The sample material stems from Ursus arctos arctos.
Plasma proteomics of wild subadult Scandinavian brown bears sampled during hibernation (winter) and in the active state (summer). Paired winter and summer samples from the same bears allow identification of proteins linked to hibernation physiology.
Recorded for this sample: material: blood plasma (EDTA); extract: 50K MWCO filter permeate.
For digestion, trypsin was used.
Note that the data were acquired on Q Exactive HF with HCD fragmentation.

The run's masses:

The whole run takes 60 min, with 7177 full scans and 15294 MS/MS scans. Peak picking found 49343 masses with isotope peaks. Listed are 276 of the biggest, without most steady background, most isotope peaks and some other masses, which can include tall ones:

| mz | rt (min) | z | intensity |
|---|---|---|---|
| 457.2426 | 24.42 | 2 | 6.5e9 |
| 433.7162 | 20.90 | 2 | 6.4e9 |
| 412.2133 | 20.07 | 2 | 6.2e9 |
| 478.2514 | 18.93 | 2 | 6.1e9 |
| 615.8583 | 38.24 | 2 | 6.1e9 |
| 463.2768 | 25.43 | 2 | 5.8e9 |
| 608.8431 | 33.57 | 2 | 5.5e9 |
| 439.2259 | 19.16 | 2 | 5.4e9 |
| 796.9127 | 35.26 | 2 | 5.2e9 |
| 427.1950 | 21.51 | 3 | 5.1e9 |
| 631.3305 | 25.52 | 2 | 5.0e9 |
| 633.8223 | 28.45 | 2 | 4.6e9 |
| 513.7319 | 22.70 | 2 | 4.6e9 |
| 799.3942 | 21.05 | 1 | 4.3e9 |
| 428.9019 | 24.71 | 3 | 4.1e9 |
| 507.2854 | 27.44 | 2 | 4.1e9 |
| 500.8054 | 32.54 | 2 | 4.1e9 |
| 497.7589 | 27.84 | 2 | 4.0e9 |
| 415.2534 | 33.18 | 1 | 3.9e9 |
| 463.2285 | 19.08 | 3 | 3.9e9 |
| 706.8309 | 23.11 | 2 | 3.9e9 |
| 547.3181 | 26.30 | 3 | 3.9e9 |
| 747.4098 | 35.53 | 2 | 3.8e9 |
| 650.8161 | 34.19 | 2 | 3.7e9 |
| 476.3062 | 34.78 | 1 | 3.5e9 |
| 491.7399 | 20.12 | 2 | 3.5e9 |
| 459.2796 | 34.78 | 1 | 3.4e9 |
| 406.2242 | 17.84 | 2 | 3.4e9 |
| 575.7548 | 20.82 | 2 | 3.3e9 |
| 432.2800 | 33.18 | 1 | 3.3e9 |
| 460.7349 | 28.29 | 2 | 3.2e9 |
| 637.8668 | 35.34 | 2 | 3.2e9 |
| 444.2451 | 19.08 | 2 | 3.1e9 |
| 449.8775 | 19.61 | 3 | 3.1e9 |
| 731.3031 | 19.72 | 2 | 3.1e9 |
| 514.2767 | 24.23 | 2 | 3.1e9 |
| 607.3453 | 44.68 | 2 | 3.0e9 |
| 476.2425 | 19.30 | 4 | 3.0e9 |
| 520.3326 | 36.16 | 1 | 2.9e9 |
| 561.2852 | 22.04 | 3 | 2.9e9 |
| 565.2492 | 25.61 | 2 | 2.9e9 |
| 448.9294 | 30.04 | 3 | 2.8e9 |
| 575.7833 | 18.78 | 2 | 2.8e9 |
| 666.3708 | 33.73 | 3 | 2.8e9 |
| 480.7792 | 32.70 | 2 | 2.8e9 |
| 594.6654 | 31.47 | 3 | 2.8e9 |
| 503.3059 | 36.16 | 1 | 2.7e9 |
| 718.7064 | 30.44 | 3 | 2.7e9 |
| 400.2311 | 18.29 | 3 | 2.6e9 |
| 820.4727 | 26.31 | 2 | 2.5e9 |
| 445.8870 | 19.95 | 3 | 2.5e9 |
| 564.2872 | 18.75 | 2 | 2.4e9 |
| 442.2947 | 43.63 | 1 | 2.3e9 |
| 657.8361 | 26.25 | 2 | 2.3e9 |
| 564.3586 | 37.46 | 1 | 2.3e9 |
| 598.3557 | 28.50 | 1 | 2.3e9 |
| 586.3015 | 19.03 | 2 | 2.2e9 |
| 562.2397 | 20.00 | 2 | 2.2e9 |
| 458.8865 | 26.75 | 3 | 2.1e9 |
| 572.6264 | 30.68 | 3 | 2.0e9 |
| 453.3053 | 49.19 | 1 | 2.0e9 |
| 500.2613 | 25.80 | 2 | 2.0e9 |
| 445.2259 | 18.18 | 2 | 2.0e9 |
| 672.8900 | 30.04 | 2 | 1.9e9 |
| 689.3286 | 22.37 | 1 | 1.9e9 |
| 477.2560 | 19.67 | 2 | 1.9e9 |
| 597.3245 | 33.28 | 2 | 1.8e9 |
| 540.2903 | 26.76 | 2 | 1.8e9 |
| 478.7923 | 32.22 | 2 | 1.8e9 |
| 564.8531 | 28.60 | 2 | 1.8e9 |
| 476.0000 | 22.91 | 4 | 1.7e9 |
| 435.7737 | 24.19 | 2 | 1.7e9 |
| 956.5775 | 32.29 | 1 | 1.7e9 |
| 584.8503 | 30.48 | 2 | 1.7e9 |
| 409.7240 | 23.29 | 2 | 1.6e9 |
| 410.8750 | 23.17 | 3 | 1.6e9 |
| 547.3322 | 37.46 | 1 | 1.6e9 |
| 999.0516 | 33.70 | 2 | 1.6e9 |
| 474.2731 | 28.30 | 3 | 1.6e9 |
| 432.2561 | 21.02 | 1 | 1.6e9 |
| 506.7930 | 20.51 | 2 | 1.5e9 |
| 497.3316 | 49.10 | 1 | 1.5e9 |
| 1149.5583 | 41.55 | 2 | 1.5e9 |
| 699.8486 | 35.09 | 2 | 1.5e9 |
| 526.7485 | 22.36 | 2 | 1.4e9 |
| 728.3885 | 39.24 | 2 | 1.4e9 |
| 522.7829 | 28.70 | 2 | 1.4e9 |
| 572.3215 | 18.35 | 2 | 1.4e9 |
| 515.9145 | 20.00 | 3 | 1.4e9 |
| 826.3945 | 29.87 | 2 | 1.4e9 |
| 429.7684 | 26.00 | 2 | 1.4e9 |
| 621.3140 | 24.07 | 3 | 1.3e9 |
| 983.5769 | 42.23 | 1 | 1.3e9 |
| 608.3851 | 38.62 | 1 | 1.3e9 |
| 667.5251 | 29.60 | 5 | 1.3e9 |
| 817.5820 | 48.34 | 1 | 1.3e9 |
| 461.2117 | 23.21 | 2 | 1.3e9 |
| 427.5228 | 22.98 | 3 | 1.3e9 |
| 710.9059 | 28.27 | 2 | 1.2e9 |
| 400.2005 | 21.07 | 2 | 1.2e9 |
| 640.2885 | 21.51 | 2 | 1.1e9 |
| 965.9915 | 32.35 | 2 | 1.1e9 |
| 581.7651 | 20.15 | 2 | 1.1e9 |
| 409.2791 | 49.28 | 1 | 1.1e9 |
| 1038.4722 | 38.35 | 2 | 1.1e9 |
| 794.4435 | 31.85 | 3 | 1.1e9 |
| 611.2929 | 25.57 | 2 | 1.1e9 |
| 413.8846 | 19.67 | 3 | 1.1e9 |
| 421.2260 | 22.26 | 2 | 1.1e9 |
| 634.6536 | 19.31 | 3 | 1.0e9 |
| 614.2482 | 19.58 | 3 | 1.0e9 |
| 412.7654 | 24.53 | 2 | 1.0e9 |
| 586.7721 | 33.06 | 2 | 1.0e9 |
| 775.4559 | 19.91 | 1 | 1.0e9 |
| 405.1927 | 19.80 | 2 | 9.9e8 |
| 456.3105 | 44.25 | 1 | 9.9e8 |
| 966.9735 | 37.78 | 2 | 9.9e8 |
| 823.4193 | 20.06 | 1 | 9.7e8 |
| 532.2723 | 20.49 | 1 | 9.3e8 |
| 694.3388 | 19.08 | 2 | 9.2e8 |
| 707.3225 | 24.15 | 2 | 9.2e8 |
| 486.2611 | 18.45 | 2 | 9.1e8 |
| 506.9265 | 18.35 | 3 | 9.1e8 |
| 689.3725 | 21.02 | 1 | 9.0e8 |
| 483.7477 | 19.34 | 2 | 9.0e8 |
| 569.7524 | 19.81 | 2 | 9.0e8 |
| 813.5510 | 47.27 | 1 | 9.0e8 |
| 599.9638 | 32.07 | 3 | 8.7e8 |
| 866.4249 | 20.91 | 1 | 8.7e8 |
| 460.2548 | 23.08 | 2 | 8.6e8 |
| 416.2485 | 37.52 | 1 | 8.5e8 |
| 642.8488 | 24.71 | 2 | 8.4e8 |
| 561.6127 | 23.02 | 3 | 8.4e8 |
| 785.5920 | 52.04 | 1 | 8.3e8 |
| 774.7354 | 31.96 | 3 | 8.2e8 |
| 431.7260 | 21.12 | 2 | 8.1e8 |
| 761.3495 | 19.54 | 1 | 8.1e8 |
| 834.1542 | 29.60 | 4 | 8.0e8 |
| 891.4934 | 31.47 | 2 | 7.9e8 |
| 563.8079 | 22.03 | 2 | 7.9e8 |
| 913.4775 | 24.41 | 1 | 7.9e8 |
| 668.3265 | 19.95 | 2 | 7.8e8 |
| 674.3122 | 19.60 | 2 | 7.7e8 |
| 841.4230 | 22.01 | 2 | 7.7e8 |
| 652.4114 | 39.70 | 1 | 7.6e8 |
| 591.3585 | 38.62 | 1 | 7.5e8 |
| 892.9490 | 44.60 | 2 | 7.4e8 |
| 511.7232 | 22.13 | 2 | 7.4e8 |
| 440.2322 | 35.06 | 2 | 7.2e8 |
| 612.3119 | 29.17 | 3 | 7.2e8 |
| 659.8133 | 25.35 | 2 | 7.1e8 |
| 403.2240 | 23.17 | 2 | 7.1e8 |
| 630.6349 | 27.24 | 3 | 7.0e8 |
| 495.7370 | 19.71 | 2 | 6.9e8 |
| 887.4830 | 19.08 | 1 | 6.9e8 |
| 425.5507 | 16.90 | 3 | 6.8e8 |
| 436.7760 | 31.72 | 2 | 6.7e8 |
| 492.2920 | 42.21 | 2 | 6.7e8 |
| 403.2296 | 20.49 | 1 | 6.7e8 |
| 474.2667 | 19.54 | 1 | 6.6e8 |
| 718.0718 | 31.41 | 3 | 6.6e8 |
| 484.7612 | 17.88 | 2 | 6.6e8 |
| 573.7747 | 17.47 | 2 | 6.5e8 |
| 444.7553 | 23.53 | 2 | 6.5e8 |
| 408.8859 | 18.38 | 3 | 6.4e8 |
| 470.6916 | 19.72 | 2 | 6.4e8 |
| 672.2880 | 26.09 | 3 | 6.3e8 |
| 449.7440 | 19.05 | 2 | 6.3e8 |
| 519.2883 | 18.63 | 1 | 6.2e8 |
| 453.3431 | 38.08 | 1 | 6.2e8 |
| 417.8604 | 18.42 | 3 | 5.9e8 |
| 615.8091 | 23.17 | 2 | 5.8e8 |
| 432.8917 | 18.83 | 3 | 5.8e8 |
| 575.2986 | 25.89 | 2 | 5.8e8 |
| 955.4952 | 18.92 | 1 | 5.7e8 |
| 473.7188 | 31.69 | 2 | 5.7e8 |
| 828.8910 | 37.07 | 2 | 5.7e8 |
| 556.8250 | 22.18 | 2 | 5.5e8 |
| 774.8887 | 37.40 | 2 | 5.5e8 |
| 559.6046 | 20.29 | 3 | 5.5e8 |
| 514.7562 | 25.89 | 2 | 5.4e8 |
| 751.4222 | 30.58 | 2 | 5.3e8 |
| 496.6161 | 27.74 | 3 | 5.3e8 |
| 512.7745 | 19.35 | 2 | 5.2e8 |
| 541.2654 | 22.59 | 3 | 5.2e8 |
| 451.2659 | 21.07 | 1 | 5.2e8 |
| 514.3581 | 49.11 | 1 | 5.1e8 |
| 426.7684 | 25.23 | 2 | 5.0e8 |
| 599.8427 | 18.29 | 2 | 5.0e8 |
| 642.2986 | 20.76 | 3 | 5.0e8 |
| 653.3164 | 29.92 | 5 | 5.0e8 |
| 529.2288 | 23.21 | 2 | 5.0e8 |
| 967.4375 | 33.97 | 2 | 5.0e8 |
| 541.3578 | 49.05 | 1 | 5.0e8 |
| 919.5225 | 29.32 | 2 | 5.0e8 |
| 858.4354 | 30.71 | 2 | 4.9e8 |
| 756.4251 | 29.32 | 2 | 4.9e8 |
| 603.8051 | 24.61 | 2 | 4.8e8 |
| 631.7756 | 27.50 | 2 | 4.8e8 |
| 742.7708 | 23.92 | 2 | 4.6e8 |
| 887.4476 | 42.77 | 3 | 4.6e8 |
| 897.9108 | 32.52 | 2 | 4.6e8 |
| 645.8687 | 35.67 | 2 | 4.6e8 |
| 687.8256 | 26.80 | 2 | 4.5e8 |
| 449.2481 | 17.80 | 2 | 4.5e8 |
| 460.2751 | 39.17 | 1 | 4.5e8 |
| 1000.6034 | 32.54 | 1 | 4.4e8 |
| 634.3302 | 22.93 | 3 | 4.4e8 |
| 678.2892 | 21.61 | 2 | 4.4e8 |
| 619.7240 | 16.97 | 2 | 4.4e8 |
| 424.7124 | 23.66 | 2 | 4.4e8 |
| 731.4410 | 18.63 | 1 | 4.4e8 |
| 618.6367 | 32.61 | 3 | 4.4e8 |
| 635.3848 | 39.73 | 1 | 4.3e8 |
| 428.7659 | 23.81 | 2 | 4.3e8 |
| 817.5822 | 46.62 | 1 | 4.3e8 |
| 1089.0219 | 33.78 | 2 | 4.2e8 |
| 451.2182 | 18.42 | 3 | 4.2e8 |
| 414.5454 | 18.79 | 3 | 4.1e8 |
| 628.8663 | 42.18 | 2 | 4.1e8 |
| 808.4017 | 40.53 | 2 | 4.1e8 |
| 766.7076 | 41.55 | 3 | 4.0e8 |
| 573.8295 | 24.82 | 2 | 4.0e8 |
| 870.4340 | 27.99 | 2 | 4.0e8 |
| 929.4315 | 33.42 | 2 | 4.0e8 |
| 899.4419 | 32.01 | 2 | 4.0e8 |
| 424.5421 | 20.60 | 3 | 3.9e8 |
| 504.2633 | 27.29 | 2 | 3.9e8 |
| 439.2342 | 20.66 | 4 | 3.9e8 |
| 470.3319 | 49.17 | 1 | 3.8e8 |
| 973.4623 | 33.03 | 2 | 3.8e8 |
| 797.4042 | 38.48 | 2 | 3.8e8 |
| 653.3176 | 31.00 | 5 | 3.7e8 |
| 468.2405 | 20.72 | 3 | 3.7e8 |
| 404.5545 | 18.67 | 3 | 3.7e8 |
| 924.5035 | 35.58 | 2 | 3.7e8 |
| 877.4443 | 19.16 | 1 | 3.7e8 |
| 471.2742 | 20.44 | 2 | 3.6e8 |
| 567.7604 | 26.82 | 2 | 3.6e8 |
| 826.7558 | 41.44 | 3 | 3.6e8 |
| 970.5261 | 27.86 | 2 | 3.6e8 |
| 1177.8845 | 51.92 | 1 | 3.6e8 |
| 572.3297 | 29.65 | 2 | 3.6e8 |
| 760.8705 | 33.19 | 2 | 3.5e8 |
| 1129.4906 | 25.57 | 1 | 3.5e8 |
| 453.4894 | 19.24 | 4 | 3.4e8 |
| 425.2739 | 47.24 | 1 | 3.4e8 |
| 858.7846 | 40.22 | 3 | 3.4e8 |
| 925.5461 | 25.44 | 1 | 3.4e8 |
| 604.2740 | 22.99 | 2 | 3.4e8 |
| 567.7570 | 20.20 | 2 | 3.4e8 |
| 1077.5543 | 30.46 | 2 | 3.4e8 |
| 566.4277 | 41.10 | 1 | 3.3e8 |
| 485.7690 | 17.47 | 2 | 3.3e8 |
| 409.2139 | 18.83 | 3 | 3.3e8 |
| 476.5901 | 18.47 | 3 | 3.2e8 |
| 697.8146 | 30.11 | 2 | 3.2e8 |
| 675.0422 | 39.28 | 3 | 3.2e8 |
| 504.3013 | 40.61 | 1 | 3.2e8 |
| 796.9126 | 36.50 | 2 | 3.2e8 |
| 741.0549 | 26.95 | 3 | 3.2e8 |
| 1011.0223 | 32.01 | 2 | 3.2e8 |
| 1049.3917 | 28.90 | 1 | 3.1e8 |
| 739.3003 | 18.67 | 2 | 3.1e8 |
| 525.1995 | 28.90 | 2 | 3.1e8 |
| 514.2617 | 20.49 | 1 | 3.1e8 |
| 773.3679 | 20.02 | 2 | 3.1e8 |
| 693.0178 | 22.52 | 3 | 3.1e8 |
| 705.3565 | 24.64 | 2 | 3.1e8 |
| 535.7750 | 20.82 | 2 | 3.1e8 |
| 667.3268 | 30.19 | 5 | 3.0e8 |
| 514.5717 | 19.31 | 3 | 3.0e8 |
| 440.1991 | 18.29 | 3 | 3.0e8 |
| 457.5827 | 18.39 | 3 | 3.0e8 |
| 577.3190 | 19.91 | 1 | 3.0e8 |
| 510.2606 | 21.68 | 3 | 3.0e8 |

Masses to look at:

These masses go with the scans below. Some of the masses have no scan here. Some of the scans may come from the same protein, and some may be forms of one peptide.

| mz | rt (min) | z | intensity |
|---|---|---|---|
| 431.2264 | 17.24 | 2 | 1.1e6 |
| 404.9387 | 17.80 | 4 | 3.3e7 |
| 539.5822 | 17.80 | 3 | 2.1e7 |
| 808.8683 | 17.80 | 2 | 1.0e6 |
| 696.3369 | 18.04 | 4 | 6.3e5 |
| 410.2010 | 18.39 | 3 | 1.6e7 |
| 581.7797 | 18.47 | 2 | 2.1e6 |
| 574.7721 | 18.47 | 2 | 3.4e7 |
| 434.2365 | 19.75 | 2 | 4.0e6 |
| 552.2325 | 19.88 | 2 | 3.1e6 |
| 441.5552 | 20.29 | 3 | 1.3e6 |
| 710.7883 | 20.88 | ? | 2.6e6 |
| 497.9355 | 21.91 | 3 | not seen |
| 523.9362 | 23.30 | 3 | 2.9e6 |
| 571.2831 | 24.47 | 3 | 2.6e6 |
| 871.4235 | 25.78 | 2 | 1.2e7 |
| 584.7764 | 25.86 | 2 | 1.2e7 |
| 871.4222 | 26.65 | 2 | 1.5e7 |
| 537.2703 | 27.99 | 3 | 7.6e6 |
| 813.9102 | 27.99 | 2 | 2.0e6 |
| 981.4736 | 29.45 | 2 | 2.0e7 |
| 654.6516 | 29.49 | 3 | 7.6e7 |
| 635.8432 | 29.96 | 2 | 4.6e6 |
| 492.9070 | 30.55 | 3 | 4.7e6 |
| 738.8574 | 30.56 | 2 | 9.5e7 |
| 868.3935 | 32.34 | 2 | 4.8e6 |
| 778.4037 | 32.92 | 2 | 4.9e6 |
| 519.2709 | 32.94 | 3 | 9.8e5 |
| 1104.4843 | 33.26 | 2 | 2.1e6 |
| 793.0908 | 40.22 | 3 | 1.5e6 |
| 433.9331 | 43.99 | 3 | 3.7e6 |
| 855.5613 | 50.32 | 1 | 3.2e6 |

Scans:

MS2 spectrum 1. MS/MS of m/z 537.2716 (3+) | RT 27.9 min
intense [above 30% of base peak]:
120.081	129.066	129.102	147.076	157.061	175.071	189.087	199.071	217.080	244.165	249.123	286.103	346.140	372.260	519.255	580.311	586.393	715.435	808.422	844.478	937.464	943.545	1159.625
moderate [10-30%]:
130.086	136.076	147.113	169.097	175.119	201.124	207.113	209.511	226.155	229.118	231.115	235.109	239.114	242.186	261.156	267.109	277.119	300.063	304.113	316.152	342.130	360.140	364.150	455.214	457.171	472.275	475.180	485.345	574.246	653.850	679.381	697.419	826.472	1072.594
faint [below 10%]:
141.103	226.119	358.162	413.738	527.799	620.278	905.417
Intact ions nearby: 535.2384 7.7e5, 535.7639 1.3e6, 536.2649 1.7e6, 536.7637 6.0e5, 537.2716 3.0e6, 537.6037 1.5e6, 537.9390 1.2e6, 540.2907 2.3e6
Marked peaks: [(147.113, "y(1)"), (244.165, "y(2)"), (372.260, "y(3)"), (485.345, "y(4)"), (586.393, "y(5)"), (715.435, "y(6)"), (844.478, "y(7)"), (943.545, "y(8)"), (472.275, "y(8)++"), (1072.594, "y(9)"), (1159.625, "y(10)"), (580.311, "y(10)++"), (653.850, "y(11)++"), (175.071, "b(2)"), (304.113, "b(3)"), (129.102, "y(1)-H2O"), (130.086, "y(1)-NH3"), (226.155, "y(2)-H2O"), (697.419, "y(6)-H2O"), (826.472, "y(7)-H2O"), (413.738, "y(7)-H2O++"), (527.799, "y(9)-H2O++"), (157.061, "b(2)-H2O"), (286.103, "b(3)-H2O"), (147.076, "a(2)"), (189.087, "internal SE-CO"), (199.071, "internal SE-H2O"), (201.124, "internal EV-CO"), (207.113, "internal FS-CO"), (217.080, "internal SE"), (229.118, "internal EV"), (235.109, "internal FS"), (242.186, "internal LK"), (249.123, "internal EF-CO"), (277.119, "internal EF"), (316.152, "internal SEV"), (342.130, "internal EET-H2O"), (346.140, "internal SEF-H2O"), (358.162, "internal EVE"), (360.140, "internal EET"), (364.150, "internal SEF"), (120.081, "imm(F)")]
Best candidate: SSEFSEVEETLKPK (0.99)
Protein: Complement factor H (CFH, A0A452TEG7, Ursus maritimus)

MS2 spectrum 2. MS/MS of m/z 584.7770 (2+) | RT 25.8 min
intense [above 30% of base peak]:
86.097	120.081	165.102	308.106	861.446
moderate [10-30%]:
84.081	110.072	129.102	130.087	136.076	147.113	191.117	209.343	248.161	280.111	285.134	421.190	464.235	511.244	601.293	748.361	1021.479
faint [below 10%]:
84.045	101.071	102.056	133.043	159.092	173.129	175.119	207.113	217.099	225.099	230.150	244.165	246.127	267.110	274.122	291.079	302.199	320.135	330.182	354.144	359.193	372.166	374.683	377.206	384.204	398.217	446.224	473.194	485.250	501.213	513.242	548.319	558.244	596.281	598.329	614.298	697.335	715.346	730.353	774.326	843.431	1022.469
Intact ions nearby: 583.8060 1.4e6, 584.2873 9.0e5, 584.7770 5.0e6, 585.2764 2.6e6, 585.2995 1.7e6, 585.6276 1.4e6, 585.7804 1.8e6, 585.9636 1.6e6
Marked peaks: [(147.113, "y(1)"), (248.161, "y(2)"), (377.206, "y(3)"), (464.235, "y(4)"), (601.293, "y(5)"), (748.361, "y(6)"), (374.683, "y(6)++"), (861.446, "y(7)"), (1021.479, "y(8)"), (511.244, "y(8)++"), (308.106, "b(2)"), (421.190, "b(3)"), (129.102, "y(1)-H2O"), (130.087, "y(1)-NH3"), (230.150, "y(2)-H2O"), (359.193, "y(3)-H2O"), (446.224, "y(4)-H2O"), (730.353, "y(6)-H2O"), (843.431, "y(7)-H2O"), (280.111, "a(2)"), (225.099, "internal HS"), (246.127, "internal C[+57.0215]L-CO"), (274.122, "internal C[+57.0215]L"), (285.134, "internal FH"), (354.144, "internal HSE"), (372.166, "internal FHS"), (398.217, "internal LFH"), (485.250, "internal LFHS"), (501.213, "internal FHSE"), (84.045, "imm(E-H2O)"), (84.081, "imm(K-NH3)"), (86.097, "imm(L/I)"), (102.056, "imm(E)"), (110.072, "imm(H)"), (120.081, "imm(F)"), (133.043, "imm(C(cam))")]
Best candidate: FC[+57.0215]LFHSETK (0.99)
Protein: Serotransferrin (TF, A0A452RUE7, Ursus americanus)

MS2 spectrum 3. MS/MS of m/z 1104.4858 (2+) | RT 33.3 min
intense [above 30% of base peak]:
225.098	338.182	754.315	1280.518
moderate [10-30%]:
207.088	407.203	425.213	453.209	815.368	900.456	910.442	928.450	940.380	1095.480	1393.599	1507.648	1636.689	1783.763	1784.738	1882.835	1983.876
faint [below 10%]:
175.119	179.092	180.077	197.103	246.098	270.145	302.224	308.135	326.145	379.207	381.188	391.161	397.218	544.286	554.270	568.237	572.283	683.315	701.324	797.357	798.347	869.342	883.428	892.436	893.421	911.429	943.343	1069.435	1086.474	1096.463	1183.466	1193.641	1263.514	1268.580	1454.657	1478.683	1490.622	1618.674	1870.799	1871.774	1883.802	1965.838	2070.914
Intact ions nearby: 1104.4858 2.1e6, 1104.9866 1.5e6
Marked peaks: [(175.119, "y(1)"), (338.182, "y(2)"), (453.209, "y(3)"), (568.237, "y(4)"), (754.315, "y(5)"), (869.342, "y(6)"), (940.380, "y(7)"), (1183.466, "y(9)"), (1280.518, "y(10)"), (1393.599, "y(11)"), (1507.648, "y(12)"), (1636.689, "y(13)"), (1783.763, "y(14)"), (1882.835, "y(15)"), (1983.876, "y(16)"), (2070.914, "y(17)"), (225.098, "b(2)"), (326.145, "b(3)"), (425.213, "b(4)"), (572.283, "b(5)"), (701.324, "b(6)"), (815.368, "b(7)"), (928.450, "b(8)"), (1268.580, "b(11)"), (1454.657, "b(13)"), (1870.799, "b(16)"), (1490.622, "y(12)-NH3"), (1618.674, "y(13)-H2O"), (207.088, "b(2)-H2O"), (308.135, "b(3)-H2O"), (407.203, "b(4)-H2O"), (554.270, "b(5)-H2O"), (683.315, "b(6)-H2O"), (797.357, "b(7)-H2O"), (798.347, "b(7)-NH3"), (910.442, "b(8)-H2O"), (911.429, "b(8)-NH3"), (197.103, "a(2)"), (397.218, "a(4)"), (544.286, "a(5)"), (900.456, "a(8)"), (1095.480, "prec-H2O++"), (391.161, "internal FEN")]
Best candidate: HSTVFENLPNEADWDDYR (0.99)
Protein: Serotransferrin (TF, A0A452RUE7, Ursus americanus)

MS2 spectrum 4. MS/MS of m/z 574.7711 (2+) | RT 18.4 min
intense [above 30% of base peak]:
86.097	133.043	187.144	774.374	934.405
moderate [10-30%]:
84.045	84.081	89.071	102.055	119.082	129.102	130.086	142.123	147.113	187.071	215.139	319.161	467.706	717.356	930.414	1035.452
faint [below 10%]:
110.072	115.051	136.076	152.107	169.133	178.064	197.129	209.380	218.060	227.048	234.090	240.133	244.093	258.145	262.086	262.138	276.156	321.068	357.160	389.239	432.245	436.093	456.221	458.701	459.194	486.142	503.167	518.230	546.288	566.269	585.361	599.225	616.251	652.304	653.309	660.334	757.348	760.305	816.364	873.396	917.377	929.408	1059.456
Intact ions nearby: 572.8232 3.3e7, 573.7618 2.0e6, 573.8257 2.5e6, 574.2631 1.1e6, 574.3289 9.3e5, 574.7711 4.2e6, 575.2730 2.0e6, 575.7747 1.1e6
Marked peaks: [(147.113, "y(1)"), (262.138, "y(2)"), (319.161, "y(3)"), (432.245, "y(4)"), (546.288, "y(5)"), (660.334, "y(6)"), (717.356, "y(7)"), (774.374, "y(8)"), (934.405, "y(9)"), (467.706, "y(9)++"), (1035.452, "y(10)"), (518.230, "y(10)++"), (215.139, "b(2)"), (129.102, "y(1)-H2O"), (130.086, "y(1)-NH3"), (757.348, "y(8)-NH3"), (917.377, "y(9)-NH3"), (458.701, "y(9)-H2O++"), (459.194, "y(9)-NH3++"), (197.129, "b(2)-H2O"), (357.160, "b(3)-H2O"), (187.144, "a(2)"), (115.051, "internal GG"), (218.060, "internal C[+57.0215]G"), (234.090, "internal TC[+57.0215]-CO"), (262.086, "internal TC[+57.0215]"), (84.081, "imm(K-NH3)"), (86.097, "imm(L/I)"), (133.043, "imm(C(cam))")]
Best candidate: ITC[+57.0215]GGNNIGDK (0.99)
Protein: Ig-like domain-containing protein (A0A452QLV6, Ursus americanus)

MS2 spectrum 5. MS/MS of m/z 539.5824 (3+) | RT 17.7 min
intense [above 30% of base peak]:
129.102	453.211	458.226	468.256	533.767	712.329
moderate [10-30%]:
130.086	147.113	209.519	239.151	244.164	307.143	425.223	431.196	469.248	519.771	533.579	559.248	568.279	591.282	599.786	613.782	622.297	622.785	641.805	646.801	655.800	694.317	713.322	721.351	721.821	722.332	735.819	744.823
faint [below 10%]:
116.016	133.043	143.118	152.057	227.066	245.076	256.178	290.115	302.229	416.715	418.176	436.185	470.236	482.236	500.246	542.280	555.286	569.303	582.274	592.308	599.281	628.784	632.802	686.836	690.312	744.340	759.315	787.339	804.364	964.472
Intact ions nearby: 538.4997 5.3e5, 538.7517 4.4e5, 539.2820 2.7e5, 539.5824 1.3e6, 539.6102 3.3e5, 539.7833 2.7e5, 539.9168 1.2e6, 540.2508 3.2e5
Marked peaks: [(147.113, "y(1)"), (307.143, "y(2)"), (436.185, "y(3)"), (804.364, "y(6)"), (453.211, "y(7)++"), (559.248, "y(9)++"), (686.836, "y(11)++"), (458.226, "y(11)+++"), (744.340, "y(12)++"), (245.076, "b(2)"), (500.246, "b(4)"), (712.329, "b(6)"), (533.767, "b(9)++"), (591.282, "b(10)++"), (655.800, "b(11)++"), (735.819, "b(12)++"), (129.102, "y(1)-H2O"), (130.086, "y(1)-NH3"), (290.115, "y(2)-NH3"), (418.176, "y(3)-H2O"), (787.339, "y(6)-NH3"), (628.784, "y(10)-NH3++"), (227.066, "b(2)-H2O"), (482.236, "b(4)-H2O"), (694.317, "b(6)-H2O"), (582.274, "b(10)-H2O++"), (646.801, "b(11)-H2O++"), (533.579, "prec-H2O+++"), (256.178, "internal VR"), (468.256, "internal DVRP"), (470.236, "internal RPDT"), (133.043, "imm(C(cam))")]
Best candidate: EDVRPDTPRDEC[+57.0215]K (0.99)
Protein: Serotransferrin (TF, A0A452RUE7, Ursus americanus)

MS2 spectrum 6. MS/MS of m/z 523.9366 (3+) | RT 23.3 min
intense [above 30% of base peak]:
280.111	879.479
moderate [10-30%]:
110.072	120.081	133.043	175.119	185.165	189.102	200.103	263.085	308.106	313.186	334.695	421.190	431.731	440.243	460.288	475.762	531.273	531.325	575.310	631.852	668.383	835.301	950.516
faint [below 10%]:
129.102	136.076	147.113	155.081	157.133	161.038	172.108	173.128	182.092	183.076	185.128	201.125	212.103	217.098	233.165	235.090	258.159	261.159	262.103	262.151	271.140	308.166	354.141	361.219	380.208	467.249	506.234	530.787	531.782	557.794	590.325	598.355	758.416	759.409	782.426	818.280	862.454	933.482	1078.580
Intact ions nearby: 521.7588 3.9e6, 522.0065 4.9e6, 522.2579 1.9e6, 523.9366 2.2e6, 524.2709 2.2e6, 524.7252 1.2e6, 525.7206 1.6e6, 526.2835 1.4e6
Marked peaks: [(175.119, "y(1)"), (262.151, "y(2)"), (361.219, "y(3)"), (460.288, "y(4)"), (531.325, "y(5)"), (668.383, "y(6)"), (334.695, "y(6)++"), (782.426, "y(7)"), (879.479, "y(8)"), (440.243, "y(8)++"), (950.516, "y(9)"), (475.762, "y(9)++"), (1078.580, "y(10)"), (575.310, "y(11)++"), (631.852, "y(12)++"), (308.106, "b(2)"), (421.190, "b(3)"), (172.108, "y(3)-H2O++"), (862.454, "y(8)-NH3"), (431.731, "y(8)-NH3++"), (933.482, "y(9)-NH3"), (467.249, "y(9)-NH3++"), (530.787, "y(10)-H2O++"), (531.273, "y(10)-NH3++"), (133.043, "a(1)"), (280.111, "a(2)"), (157.133, "internal LA-CO"), (185.128, "internal LA"), (200.103, "internal AQ"), (212.103, "internal PN"), (233.165, "internal FL-CO"), (261.159, "internal FL"), (271.140, "internal AQA"), (313.186, "internal LAQ"), (110.072, "imm(H)"), (120.081, "imm(F)")]
Best candidate: C[+57.0215]FLAQAPNHAVVSR (0.99)
Protein: Serotransferrin (TF, A0A452RUE7, Ursus americanus)

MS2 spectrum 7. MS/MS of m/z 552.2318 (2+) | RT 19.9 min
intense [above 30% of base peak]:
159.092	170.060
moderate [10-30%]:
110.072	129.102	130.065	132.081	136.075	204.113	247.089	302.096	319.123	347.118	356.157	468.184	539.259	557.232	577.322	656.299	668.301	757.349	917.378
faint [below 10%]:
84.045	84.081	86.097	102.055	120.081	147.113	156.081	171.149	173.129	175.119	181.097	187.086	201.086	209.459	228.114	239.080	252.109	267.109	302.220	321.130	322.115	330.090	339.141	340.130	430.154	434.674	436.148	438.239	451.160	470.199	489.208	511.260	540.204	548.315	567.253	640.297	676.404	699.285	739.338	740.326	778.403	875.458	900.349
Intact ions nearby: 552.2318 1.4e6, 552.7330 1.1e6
Marked peaks: [(356.157, "y(3)"), (470.199, "y(4)"), (557.232, "y(5)"), (656.299, "y(6)"), (757.349, "y(7)"), (917.378, "y(8)"), (347.118, "b(2)"), (201.086, "y(2)-H2O"), (540.204, "y(5)-NH3"), (739.338, "y(7)-H2O"), (740.326, "y(7)-NH3"), (900.349, "y(8)-NH3"), (430.154, "b(3)-H2O"), (434.674, "b(7)-NH3++"), (319.123, "a(2)"), (252.109, "internal NH"), (267.109, "internal HE"), (321.130, "internal SNH-H2O"), (339.141, "internal SNH"), (468.184, "internal SNHE"), (84.045, "imm(E-H2O)"), (102.055, "imm(E)"), (110.072, "imm(H)"), (159.092, "imm(W)")]
Best candidate: WC[+57.0215]TVSNHEA (0.99)
Protein: Serotransferrin (TF, A0A452RUE7, Ursus americanus)

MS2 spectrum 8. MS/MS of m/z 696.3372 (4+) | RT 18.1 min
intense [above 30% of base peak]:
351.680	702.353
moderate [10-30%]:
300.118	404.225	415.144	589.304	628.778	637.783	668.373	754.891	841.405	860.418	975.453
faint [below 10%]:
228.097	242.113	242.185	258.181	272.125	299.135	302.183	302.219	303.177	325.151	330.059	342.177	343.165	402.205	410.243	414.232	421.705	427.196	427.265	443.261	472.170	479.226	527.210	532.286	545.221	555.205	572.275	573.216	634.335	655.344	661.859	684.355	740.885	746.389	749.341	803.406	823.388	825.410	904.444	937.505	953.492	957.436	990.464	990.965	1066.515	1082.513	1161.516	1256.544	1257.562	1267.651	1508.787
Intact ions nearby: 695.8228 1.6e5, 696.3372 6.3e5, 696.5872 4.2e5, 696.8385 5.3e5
Marked peaks: [(404.225, "y(3)"), (749.341, "y(6)"), (975.453, "y(17)++"), (272.125, "b(3)"), (343.165, "b(4)"), (589.304, "b(6)"), (325.151, "b(4)-H2O")]
Best candidate: GDVAFVKDQTVMQNTAGRNTEDWAK selected as M+1 (0.55)
Protein: Serotransferrin (TF, A0A452RUE7, Ursus americanus), if the peptide is right

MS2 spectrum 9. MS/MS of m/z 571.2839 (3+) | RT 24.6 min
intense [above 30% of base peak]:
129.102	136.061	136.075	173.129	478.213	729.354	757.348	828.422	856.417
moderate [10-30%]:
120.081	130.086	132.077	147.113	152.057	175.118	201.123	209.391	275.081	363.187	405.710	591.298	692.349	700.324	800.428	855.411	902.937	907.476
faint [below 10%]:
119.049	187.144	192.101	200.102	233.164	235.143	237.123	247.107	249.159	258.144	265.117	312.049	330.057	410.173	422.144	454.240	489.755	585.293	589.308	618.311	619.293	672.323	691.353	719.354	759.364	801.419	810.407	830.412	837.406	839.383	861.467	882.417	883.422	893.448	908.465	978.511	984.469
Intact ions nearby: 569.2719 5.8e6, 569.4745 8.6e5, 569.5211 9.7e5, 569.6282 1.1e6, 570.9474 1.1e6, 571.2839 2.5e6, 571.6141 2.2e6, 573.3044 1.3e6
Marked peaks: [(175.118, "y(1)"), (810.407, "y(7)"), (405.710, "y(7)++"), (907.476, "y(8)"), (454.240, "y(8)++"), (978.511, "y(9)"), (489.755, "y(9)++"), (589.308, "y(11)++"), (275.081, "b(2)"), (422.144, "b(3)"), (856.417, "prec++"), (120.081, "imm(F)")]
Best candidate: NC[+57.0215]FLAQAPNHAVVS[+27.9949]R (0.35)
Protein: Serotransferrin (TF, A0A452RUE7, Ursus americanus), if the peptide is right

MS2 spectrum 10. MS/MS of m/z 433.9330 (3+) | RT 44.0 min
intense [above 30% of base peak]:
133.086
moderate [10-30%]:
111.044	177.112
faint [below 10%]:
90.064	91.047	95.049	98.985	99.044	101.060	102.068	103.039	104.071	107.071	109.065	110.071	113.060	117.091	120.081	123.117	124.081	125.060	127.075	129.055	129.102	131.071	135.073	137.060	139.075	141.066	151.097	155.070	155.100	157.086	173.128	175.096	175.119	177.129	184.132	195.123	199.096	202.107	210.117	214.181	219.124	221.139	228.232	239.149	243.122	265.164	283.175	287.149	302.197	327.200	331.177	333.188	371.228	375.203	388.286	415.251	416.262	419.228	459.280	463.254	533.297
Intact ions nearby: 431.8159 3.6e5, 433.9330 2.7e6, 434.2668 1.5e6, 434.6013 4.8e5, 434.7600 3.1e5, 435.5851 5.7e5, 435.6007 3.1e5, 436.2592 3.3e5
Marked peaks: none made
Best candidate: no reliable match

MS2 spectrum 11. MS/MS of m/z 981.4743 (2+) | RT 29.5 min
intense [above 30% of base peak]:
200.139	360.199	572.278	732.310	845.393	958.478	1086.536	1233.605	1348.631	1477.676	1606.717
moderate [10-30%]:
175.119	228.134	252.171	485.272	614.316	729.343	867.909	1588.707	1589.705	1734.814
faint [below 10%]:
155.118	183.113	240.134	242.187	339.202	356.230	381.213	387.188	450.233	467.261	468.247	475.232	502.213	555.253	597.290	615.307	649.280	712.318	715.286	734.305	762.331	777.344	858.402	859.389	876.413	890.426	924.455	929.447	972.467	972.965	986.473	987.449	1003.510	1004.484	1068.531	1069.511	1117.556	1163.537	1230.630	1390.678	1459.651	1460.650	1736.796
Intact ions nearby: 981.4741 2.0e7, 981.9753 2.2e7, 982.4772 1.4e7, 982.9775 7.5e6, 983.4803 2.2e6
Marked peaks: [(175.119, "y(1)"), (360.199, "y(3)"), (572.278, "y(5)"), (732.310, "y(6)"), (845.393, "y(7)"), (958.478, "y(8)"), (1086.536, "y(9)"), (1233.605, "y(10)"), (1348.631, "y(11)"), (1477.676, "y(12)"), (1606.717, "y(13)"), (1734.814, "y(14)"), (867.909, "y(14)++"), (924.455, "y(15)++"), (228.134, "b(2)"), (356.230, "b(3)"), (485.272, "b(4)"), (614.316, "b(5)"), (729.343, "b(6)"), (876.413, "b(7)"), (1117.556, "b(9)"), (1230.630, "b(10)"), (1390.678, "b(11)"), (555.253, "y(5)-NH3"), (715.286, "y(6)-NH3"), (1068.531, "y(9)-H2O"), (1069.511, "y(9)-NH3"), (1459.651, "y(12)-H2O"), (1460.650, "y(12)-NH3"), (1588.707, "y(13)-H2O"), (1589.705, "y(13)-NH3"), (339.202, "b(3)-NH3"), (467.261, "b(4)-H2O"), (468.247, "b(4)-NH3"), (597.290, "b(5)-NH3"), (712.318, "b(6)-NH3"), (858.402, "b(7)-H2O"), (859.389, "b(7)-NH3"), (987.449, "b(8)-NH3"), (200.139, "a(2)"), (972.467, "prec-H2O++"), (972.965, "prec-NH3++"), (242.187, "internal LK"), (387.188, "internal KEE"), (502.213, "internal KEED")]
Best candidate: NLKEEDFQLLC[+57.0215]PDGQR (0.99)
Protein: a variant or close relative of Serotransferrin (TF, A0A452RUE7, Ursus americanus)

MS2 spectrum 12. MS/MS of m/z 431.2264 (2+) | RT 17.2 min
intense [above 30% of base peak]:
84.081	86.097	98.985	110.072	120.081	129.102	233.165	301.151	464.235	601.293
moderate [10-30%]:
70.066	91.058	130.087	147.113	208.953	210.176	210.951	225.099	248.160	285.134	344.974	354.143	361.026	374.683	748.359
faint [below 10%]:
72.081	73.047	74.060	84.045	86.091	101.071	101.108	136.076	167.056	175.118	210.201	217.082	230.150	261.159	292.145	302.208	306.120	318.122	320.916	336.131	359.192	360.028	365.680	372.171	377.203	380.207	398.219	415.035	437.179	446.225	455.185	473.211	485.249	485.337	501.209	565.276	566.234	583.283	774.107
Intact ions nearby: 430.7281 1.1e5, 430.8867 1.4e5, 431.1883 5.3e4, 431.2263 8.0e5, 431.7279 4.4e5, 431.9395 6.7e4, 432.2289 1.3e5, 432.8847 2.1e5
Against scan 2, the neutral mass is about 307.10 Da lighter. Shared peaks include that scan's y(1), y(2), y(3), y(4), y(5), y(6) and y(6)++.
Marked peaks: [(147.113, "y(1)"), (248.160, "y(2)"), (377.203, "y(3)"), (464.235, "y(4)"), (601.293, "y(5)"), (301.151, "y(5)++"), (748.359, "y(6)"), (374.683, "y(6)++"), (261.159, "b(2)"), (398.219, "b(3)"), (485.249, "b(4)"), (129.102, "y(1)-H2O"), (130.087, "y(1)-NH3"), (230.150, "y(2)-H2O"), (359.192, "y(3)-H2O"), (446.225, "y(4)-H2O"), (583.283, "y(5)-H2O"), (292.145, "y(5)-H2O++"), (365.680, "y(6)-H2O++"), (380.207, "b(3)-H2O"), (233.165, "a(2)"), (217.082, "internal SE"), (225.099, "internal HS"), (285.134, "internal FH"), (336.131, "internal HSE-H2O"), (354.143, "internal HSE"), (455.185, "internal HSET"), (501.209, "internal FHSE"), (74.060, "imm(T)"), (84.045, "imm(E-H2O)"), (84.081, "imm(K-NH3)"), (86.097, "imm(L/I)"), (101.108, "imm(K)"), (110.072, "imm(H)"), (120.081, "imm(F)")]
Best candidate: LFHSETK (0.99)
Protein: Serotransferrin (TF, A0A452RUE7, Ursus americanus)

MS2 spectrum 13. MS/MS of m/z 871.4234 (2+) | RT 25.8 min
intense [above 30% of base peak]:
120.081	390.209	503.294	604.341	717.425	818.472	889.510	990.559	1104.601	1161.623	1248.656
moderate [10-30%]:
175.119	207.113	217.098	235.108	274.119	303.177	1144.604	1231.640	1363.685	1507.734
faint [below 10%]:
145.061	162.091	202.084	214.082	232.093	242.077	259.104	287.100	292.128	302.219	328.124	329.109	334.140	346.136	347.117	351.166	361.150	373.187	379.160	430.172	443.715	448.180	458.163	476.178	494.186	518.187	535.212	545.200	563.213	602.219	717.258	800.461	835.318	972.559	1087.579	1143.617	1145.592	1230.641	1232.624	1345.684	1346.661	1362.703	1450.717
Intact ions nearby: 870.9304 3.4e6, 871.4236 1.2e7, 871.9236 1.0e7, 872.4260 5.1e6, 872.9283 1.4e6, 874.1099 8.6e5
Marked peaks: [(175.119, "y(1)"), (303.177, "y(3)"), (390.209, "y(4)"), (503.294, "y(5)"), (604.341, "y(6)"), (717.425, "y(7)"), (818.472, "y(8)"), (889.510, "y(9)"), (990.559, "y(10)"), (1104.601, "y(11)"), (1161.623, "y(12)"), (1248.656, "y(13)"), (1363.685, "y(14)"), (1450.717, "y(15)"), (1507.734, "y(16)"), (235.108, "b(2)"), (292.128, "b(3)"), (379.160, "b(4)"), (494.186, "b(5)"), (373.187, "y(4)-NH3"), (800.461, "y(8)-H2O"), (1087.579, "y(11)-NH3"), (1143.617, "y(12)-H2O"), (1144.604, "y(12)-NH3"), (1230.641, "y(13)-H2O"), (1346.661, "y(14)-NH3"), (217.098, "b(2)-H2O"), (274.119, "b(3)-H2O"), (361.150, "b(4)-H2O"), (476.178, "b(5)-H2O"), (563.213, "b(6)-H2O"), (835.318, "b(9)-H2O"), (207.113, "a(2)"), (351.166, "a(4)"), (145.061, "internal SG"), (214.082, "internal SGS-H2O"), (232.093, "internal SGS"), (259.104, "internal SGN"), (347.117, "internal SGSN[+0.9840]"), (120.081, "imm(F)"), (1231.640, "y(13)-H2O M+1")]
Best candidate: FSGSN[+0.9840]SGNTATLTISGAR (0.99)
Protein: Ig-like domain-containing protein (A0A452QLV6, Ursus americanus)

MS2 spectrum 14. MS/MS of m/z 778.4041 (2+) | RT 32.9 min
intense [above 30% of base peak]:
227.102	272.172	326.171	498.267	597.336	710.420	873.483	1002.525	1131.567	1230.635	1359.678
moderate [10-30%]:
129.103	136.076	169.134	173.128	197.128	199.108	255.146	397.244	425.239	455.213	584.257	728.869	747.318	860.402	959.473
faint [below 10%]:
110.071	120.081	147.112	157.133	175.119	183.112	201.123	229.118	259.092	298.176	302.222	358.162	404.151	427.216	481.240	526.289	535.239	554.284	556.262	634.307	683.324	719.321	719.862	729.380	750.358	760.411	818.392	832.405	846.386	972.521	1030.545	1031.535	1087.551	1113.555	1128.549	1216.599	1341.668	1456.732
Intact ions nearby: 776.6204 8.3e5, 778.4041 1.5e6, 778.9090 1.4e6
Marked peaks: [(175.119, "y(1)"), (272.172, "y(2)"), (498.267, "y(4)"), (597.336, "y(5)"), (710.420, "y(6)"), (873.483, "y(7)"), (1002.525, "y(8)"), (1131.567, "y(9)"), (1230.635, "y(10)"), (1359.678, "y(11)"), (1456.732, "y(12)"), (728.869, "y(12)++"), (197.128, "b(2)"), (326.171, "b(3)"), (425.239, "b(4)"), (554.284, "b(5)"), (683.324, "b(6)"), (846.386, "b(7)"), (959.473, "b(8)"), (255.146, "y(2)-NH3"), (481.240, "y(4)-NH3"), (1113.555, "y(9)-H2O"), (1341.668, "y(11)-H2O"), (719.862, "y(12)-H2O++"), (169.134, "a(2)"), (298.176, "a(3)"), (397.244, "a(4)"), (526.289, "a(5)"), (818.392, "a(7)"), (199.108, "internal PE-CO"), (201.123, "internal EV-CO"), (227.102, "internal PE"), (229.118, "internal EV"), (259.092, "internal EE"), (358.162, "internal EVE"), (455.213, "internal PEVE"), (535.239, "internal EEYL"), (584.257, "internal PEVEE"), (747.318, "internal PEVEEY"), (136.076, "imm(Y)")]
Best candidate: VPEVEEYLVPEPR (0.99)
Protein: Complement factor H (CFH, A0A452TEG7, Ursus maritimus)

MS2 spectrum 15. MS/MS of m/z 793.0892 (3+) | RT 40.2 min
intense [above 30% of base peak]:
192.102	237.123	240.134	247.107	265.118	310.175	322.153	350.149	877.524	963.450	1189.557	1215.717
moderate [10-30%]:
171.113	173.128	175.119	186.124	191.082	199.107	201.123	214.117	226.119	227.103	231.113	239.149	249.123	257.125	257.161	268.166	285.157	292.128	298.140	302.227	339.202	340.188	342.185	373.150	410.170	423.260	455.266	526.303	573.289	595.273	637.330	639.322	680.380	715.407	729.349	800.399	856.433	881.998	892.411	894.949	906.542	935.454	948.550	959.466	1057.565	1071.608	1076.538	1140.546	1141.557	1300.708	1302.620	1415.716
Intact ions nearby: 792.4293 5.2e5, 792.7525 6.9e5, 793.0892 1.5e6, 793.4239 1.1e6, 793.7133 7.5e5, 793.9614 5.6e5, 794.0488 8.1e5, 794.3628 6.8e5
Marked peaks: [(310.175, "y(2)"), (423.260, "y(3)"), (877.524, "y(7)"), (948.550, "y(8)"), (1215.717, "y(11)"), (881.998, "y(15)++"), (265.118, "b(2)"), (247.107, "b(2)-H2O"), (410.170, "b(3)-H2O"), (237.123, "a(2)"), (268.166, "internal PGL"), (339.202, "internal PGLA"), (342.185, "internal PML"), (455.266, "internal PMLI")]
Best candidate: YTYWYQQKPGLAPMLIIYK selected as M+1 (0.90)
Protein: Ig-like domain-containing protein (A0A452QLV6, Ursus americanus)

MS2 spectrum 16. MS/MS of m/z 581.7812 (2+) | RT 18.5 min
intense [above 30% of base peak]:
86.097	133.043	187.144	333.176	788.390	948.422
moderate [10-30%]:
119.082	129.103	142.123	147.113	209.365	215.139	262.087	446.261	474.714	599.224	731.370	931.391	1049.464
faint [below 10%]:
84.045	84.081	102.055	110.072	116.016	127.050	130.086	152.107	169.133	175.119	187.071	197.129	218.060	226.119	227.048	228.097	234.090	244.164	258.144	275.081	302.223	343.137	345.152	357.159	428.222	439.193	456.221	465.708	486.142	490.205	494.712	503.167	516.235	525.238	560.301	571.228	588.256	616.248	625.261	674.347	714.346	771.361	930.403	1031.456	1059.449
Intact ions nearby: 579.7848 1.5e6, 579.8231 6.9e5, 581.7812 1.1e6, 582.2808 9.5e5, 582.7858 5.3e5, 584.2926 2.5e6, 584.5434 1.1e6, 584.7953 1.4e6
Marked peaks: none made
Best candidate: none found

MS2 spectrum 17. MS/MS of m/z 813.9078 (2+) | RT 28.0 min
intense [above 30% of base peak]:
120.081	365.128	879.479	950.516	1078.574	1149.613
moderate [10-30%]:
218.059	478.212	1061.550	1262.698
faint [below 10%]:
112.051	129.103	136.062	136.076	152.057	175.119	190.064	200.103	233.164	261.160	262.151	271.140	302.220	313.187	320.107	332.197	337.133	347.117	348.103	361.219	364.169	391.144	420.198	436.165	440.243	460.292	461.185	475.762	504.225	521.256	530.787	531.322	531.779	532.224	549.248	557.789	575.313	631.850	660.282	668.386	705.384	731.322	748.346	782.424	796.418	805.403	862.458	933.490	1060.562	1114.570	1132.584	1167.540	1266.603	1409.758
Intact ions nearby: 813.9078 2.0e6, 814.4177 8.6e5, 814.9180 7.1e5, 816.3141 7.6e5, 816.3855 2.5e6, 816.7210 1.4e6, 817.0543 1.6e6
Against scan 6, this peptide measures about 57.01 Da heavier. Shared peaks include scan 6's y(7), y(8), y(8)++, y(9), y(9)++, y(10), y(11)++ and y(12)++. Shifted by that mass: that scan's b(2) to 365.128 (b(3) here), b(3) to 478.212 (b(4) here).
Marked peaks: [(175.119, "y(1)"), (262.151, "y(2)"), (361.219, "y(3)"), (460.292, "y(4)"), (531.322, "y(5)"), (668.386, "y(6)"), (782.424, "y(7)"), (879.479, "y(8)"), (440.243, "y(8)++"), (950.516, "y(9)"), (475.762, "y(9)++"), (1078.574, "y(10)"), (1149.613, "y(11)"), (575.313, "y(11)++"), (1262.698, "y(12)"), (631.850, "y(12)++"), (1409.758, "y(13)"), (705.384, "y(13)++"), (218.059, "b(2)"), (365.128, "b(3)"), (478.212, "b(4)"), (549.248, "b(5)"), (748.346, "b(7)"), (1167.540, "b(11)"), (1266.603, "b(12)"), (862.458, "y(8)-NH3"), (933.490, "y(9)-NH3"), (1060.562, "y(10)-H2O"), (1061.550, "y(10)-NH3"), (530.787, "y(10)-H2O++"), (1132.584, "y(11)-NH3"), (347.117, "b(3)-H2O"), (348.103, "b(3)-NH3"), (461.185, "b(4)-NH3"), (532.224, "b(5)-NH3"), (660.282, "b(6)-NH3"), (731.322, "b(7)-NH3"), (190.064, "a(2)"), (337.133, "a(3)"), (521.256, "a(5)"), (805.403, "prec-NH3++"), (200.103, "internal AQ"), (233.164, "internal FL-CO"), (261.160, "internal FL"), (271.140, "internal AQA"), (313.187, "internal LAQ"), (332.197, "internal FLA"), (364.169, "internal CFL"), (420.198, "internal APNH"), (120.081, "imm(F)")]
Best candidate: NCFLAQAPNHAVVSR (0.90)
Protein: Serotransferrin (TF, A0A452RUE7, Ursus americanus)

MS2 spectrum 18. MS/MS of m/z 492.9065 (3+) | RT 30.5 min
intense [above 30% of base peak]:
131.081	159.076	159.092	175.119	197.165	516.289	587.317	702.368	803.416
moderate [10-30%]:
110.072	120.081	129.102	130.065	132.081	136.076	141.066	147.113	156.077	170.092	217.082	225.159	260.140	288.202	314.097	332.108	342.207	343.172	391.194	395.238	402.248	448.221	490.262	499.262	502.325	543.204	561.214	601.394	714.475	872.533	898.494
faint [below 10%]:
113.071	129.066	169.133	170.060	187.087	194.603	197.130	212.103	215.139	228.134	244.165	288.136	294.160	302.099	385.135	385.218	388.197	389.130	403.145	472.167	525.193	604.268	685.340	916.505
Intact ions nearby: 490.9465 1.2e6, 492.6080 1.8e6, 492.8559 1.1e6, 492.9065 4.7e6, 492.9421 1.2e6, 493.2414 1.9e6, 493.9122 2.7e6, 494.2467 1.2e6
Marked peaks: [(175.119, "y(1)"), (288.202, "y(2)"), (402.248, "y(3)"), (516.289, "y(4)"), (702.368, "y(5)"), (803.416, "y(6)"), (916.505, "y(7)"), (159.076, "b(2)"), (561.214, "b(6)"), (385.218, "y(3)-NH3"), (499.262, "y(4)-NH3"), (685.340, "y(5)-NH3"), (343.172, "y(5)-NH3++"), (898.494, "y(7)-H2O"), (141.066, "b(2)-H2O"), (212.103, "b(3)-H2O"), (543.204, "b(6)-H2O"), (131.081, "a(2)"), (197.130, "internal TL-H2O"), (215.139, "internal TL"), (217.082, "internal DT"), (228.134, "internal NL"), (260.140, "internal TW-CO"), (288.136, "internal TW"), (302.099, "internal ADD"), (314.097, "internal DDT-H2O"), (332.108, "internal DDT"), (389.130, "internal SADD"), (403.145, "internal ADDT"), (159.092, "imm(W)")]
Best candidate: ASADDTLTWNNLR (0.99)
Protein: Serotransferrin (TF, A0A452RUE7, Ursus americanus)

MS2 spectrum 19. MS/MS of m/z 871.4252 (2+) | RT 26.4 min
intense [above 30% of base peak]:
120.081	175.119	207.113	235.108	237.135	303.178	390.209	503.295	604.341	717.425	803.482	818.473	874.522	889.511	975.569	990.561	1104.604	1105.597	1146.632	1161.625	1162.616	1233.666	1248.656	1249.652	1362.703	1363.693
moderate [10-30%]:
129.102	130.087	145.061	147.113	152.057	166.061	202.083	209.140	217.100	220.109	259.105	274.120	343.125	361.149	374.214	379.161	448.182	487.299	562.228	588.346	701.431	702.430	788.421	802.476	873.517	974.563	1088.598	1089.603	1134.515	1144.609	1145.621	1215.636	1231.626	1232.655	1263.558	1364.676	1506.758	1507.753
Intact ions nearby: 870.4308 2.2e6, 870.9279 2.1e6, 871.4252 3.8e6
Marked peaks: [(175.119, "y(1)"), (303.178, "y(3)"), (390.209, "y(4)"), (503.295, "y(5)"), (604.341, "y(6)"), (717.425, "y(7)"), (818.473, "y(8)"), (889.511, "y(9)"), (990.561, "y(10)"), (1104.604, "y(11)"), (1161.625, "y(12)"), (1248.656, "y(13)"), (1362.703, "y(14)"), (1506.758, "y(16)"), (235.108, "b(2)"), (379.161, "b(4)"), (1231.626, "y(13)-NH3"), (217.100, "b(2)-H2O"), (274.120, "b(3)-H2O"), (361.149, "b(4)-H2O"), (562.228, "b(6)-H2O"), (207.113, "a(2)"), (145.061, "internal SG"), (202.083, "internal SN"), (259.105, "internal GSN"), (120.081, "imm(F)"), (1249.652, "y(13) M+1"), (1507.753, "y(16) M+1")]
Best candidate: FSGSNSGNTATLTISGAR selected as M+1 (0.85)
Protein: Ig-like domain-containing protein (A0A452QLV6, Ursus americanus)

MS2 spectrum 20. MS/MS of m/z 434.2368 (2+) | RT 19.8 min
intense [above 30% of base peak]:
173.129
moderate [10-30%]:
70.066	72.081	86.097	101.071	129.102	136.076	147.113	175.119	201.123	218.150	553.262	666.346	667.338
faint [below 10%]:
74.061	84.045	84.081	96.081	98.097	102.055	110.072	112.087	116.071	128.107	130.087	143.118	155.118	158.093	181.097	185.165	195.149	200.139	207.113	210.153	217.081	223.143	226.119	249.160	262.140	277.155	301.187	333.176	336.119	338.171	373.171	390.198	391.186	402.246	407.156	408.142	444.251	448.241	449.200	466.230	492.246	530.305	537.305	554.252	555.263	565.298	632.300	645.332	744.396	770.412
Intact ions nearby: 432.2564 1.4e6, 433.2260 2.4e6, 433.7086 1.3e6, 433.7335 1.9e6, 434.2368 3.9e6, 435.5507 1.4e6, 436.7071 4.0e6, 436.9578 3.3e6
Marked peaks: [(147.113, "y(1)"), (262.140, "y(2)"), (466.230, "y(4)"), (553.262, "y(5)"), (666.346, "y(6)"), (201.123, "b(2)"), (129.102, "y(1)-H2O"), (130.087, "y(1)-NH3"), (449.200, "y(4)-NH3"), (173.129, "a(2)"), (407.156, "internal SGFD"), (84.081, "imm(K-NH3)"), (86.097, "imm(L/I)")]
Best candidate: SLISGFDK selected as M+1 (0.85)

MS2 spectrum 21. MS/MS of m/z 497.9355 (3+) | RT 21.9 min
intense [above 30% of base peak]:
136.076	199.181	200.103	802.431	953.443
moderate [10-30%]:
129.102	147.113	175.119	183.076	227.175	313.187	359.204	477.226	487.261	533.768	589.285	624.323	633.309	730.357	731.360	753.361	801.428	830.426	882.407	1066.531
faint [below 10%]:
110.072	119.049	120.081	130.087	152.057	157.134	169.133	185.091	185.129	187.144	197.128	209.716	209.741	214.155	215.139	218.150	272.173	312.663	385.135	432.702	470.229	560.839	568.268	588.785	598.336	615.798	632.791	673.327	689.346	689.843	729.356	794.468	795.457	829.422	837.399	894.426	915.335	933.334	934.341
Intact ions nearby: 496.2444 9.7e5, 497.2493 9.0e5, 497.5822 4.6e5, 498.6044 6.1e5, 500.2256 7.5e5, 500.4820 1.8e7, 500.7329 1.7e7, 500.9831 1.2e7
Marked peaks: [(175.119, "y(1)"), (272.173, "y(2)"), (359.204, "y(3)"), (487.261, "y(4)"), (624.323, "y(5)"), (312.663, "y(5)++"), (753.361, "y(6)"), (882.407, "y(7)"), (953.443, "y(8)"), (477.226, "y(8)++"), (1066.531, "y(9)"), (533.768, "y(9)++"), (633.309, "y(11)++"), (227.175, "b(2)"), (432.702, "y(7)-H2O++"), (588.785, "y(10)-H2O++"), (589.285, "y(10)-NH3++"), (199.181, "a(2)"), (157.134, "internal LA-CO"), (185.091, "internal SP"), (185.129, "internal LA"), (200.103, "internal AQ"), (313.187, "internal LAQ"), (110.072, "imm(H)")]
Best candidate: ILAQLAEEHQSPR (0.99)
Protein: Insulin-like growth factor-binding protein 1 (IGFBP1, A0A452S730, Ursus americanus)

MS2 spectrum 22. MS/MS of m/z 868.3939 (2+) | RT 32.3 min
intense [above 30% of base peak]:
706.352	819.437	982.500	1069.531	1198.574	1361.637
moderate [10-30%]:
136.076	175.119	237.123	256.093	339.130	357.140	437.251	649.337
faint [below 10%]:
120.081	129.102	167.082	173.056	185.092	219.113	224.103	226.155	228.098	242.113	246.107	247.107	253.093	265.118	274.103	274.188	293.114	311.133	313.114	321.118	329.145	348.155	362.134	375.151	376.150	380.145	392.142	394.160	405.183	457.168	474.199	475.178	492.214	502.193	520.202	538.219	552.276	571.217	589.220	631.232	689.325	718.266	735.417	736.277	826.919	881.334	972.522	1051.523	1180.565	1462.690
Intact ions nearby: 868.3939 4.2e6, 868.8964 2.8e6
Marked peaks: [(175.119, "y(1)"), (274.188, "y(2)"), (437.251, "y(3)"), (552.276, "y(4)"), (649.337, "y(5)"), (706.352, "y(6)"), (819.437, "y(7)"), (982.500, "y(8)"), (1069.531, "y(9)"), (1198.574, "y(10)"), (1361.637, "y(11)"), (1462.690, "y(12)"), (173.056, "b(2)"), (274.103, "b(3)"), (375.151, "b(4)"), (538.219, "b(5)"), (689.325, "y(6)-NH3"), (1051.523, "y(9)-H2O"), (1180.565, "y(10)-H2O"), (256.093, "b(3)-H2O"), (357.140, "b(4)-H2O"), (520.202, "b(5)-H2O"), (736.277, "b(7)-H2O"), (246.107, "a(3)"), (237.123, "internal TY-CO"), (247.107, "internal TY-H2O"), (265.118, "internal TY"), (293.114, "internal YE"), (362.134, "internal YES-H2O"), (376.150, "internal PDY"), (380.145, "internal YES"), (394.160, "internal TYE"), (136.076, "imm(Y)")]
Best candidate: DGTTYESYLGPDYVR (0.99)
Protein: Serotransferrin (TF, A0A452RUE7, Ursus americanus)

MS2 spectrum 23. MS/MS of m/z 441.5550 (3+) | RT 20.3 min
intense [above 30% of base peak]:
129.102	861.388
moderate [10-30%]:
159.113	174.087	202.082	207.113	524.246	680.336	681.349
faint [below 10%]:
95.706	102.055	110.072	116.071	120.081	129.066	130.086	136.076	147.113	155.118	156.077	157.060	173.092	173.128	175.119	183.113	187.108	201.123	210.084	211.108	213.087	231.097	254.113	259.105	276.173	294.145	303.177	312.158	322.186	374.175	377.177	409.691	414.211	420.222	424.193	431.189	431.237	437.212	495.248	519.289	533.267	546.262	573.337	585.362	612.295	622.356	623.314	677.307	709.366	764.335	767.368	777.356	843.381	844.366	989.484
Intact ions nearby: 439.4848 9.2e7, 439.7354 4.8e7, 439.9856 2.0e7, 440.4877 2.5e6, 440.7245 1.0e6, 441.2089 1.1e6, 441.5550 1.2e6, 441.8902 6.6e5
Marked peaks: [(175.119, "y(1)"), (303.177, "y(2)"), (431.237, "y(3)"), (546.262, "y(4)"), (677.307, "y(5)"), (764.335, "y(6)"), (861.388, "y(7)"), (989.484, "y(8)"), (495.248, "y(8)++"), (612.295, "y(10)++"), (187.108, "b(2)"), (414.211, "y(3)-NH3"), (843.381, "y(7)-H2O"), (844.366, "y(7)-NH3"), (159.113, "a(2)"), (120.081, "imm(F)")]
Best candidate: VSFKPSMDQQR (0.99)
Protein: Inter-alpha-trypsin inhibitor heavy chain H3 (ITIH3, A0A452RAY4, Ursus americanus)

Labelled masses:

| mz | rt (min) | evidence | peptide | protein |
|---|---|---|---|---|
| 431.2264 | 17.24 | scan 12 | LFHSETK | Serotransferrin (A0A452RUE7) |
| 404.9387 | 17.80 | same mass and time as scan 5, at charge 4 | EDVRPDTPRDEC[+57.0215]K | Serotransferrin (A0A452RUE7) |
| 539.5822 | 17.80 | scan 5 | EDVRPDTPRDEC[+57.0215]K | Serotransferrin (A0A452RUE7) |
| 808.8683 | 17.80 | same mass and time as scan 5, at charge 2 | EDVRPDTPRDEC[+57.0215]K | Serotransferrin (A0A452RUE7) |
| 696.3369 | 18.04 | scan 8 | GDVAFVKDQTVMQNTAGRNTEDWAK selected as M+1 (uncertain) | Serotransferrin (A0A452RUE7), if the peptide is right |
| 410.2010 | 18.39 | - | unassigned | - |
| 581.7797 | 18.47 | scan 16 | unassigned | - |
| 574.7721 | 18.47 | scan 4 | ITC[+57.0215]GGNNIGDK | Ig-like domain-containing protein (A0A452QLV6) |
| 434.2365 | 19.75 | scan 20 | SLISGFDK selected as M+1 | - |
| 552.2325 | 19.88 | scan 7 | WC[+57.0215]TVSNHEA | Serotransferrin (A0A452RUE7) |
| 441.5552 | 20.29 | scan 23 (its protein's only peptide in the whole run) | VSFKPSMDQQR | ITIH3 (rests on one peptide) |
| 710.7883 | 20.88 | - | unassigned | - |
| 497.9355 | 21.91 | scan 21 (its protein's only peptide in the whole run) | ILAQLAEEHQSPR | IGFBP1 (rests on one peptide) |
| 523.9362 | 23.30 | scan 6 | C[+57.0215]FLAQAPNHAVVSR | Serotransferrin (A0A452RUE7) |
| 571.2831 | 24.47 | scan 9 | NC[+57.0215]FLAQAPNHAVVS[+27.9949]R (only a guess) | Serotransferrin (A0A452RUE7), if the peptide is right |
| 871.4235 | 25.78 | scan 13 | FSGSN[+0.9840]SGNTATLTISGAR | Ig-like domain-containing protein (A0A452QLV6) |
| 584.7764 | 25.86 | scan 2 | FC[+57.0215]LFHSETK | Serotransferrin (A0A452RUE7) |
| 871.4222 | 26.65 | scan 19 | FSGSNSGNTATLTISGAR selected as M+1 | Ig-like domain-containing protein (A0A452QLV6) |
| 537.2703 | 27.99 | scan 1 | SSEFSEVEETLKPK | CFH |
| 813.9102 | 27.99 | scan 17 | NCFLAQAPNHAVVSR | Serotransferrin (A0A452RUE7) |
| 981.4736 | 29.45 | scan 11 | NLKEEDFQLLC[+57.0215]PDGQR | a variant or close relative of Serotransferrin (A0A452RUE7) |
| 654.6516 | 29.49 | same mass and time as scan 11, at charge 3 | NLKEEDFQLLC[+57.0215]PDGQR | a variant or close relative of Serotransferrin (A0A452RUE7) |
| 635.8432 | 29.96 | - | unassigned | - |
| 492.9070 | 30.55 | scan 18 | ASADDTLTWNNLR | Serotransferrin (A0A452RUE7) |
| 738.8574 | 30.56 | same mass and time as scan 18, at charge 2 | ASADDTLTWNNLR | Serotransferrin (A0A452RUE7) |
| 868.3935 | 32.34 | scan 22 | DGTTYESYLGPDYVR | Serotransferrin (A0A452RUE7) |
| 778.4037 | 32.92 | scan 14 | VPEVEEYLVPEPR | CFH |
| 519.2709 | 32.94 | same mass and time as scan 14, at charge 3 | VPEVEEYLVPEPR | CFH |
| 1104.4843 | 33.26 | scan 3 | HSTVFENLPNEADWDDYR | Serotransferrin (A0A452RUE7) |
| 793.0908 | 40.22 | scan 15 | YTYWYQQKPGLAPMLIIYK selected as M+1 | Ig-like domain-containing protein (A0A452QLV6) |
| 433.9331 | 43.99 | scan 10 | unassigned | - |
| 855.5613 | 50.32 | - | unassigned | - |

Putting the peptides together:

- Scans 1 and 14: 2 peptides of Complement factor H (CFH, A0A452TEG7, Ursus maritimus). These scans cover residues 557-569 and 869-882 of its 1138 residues.
- Scans 2, 3, 5, 6, 7, 11, 12, 17, 18 and 22: 10 peptides of Serotransferrin (TF, A0A452RUE7, Ursus americanus) or of its close relatives. Scans 8 and 9 may belong here too.
- Scans 4, 13, 15 and 19: 3 peptides of Ig-like domain-containing protein (A0A452QLV6, Ursus americanus). These scans cover residues 22-51 and 63-80 of its 106 residues.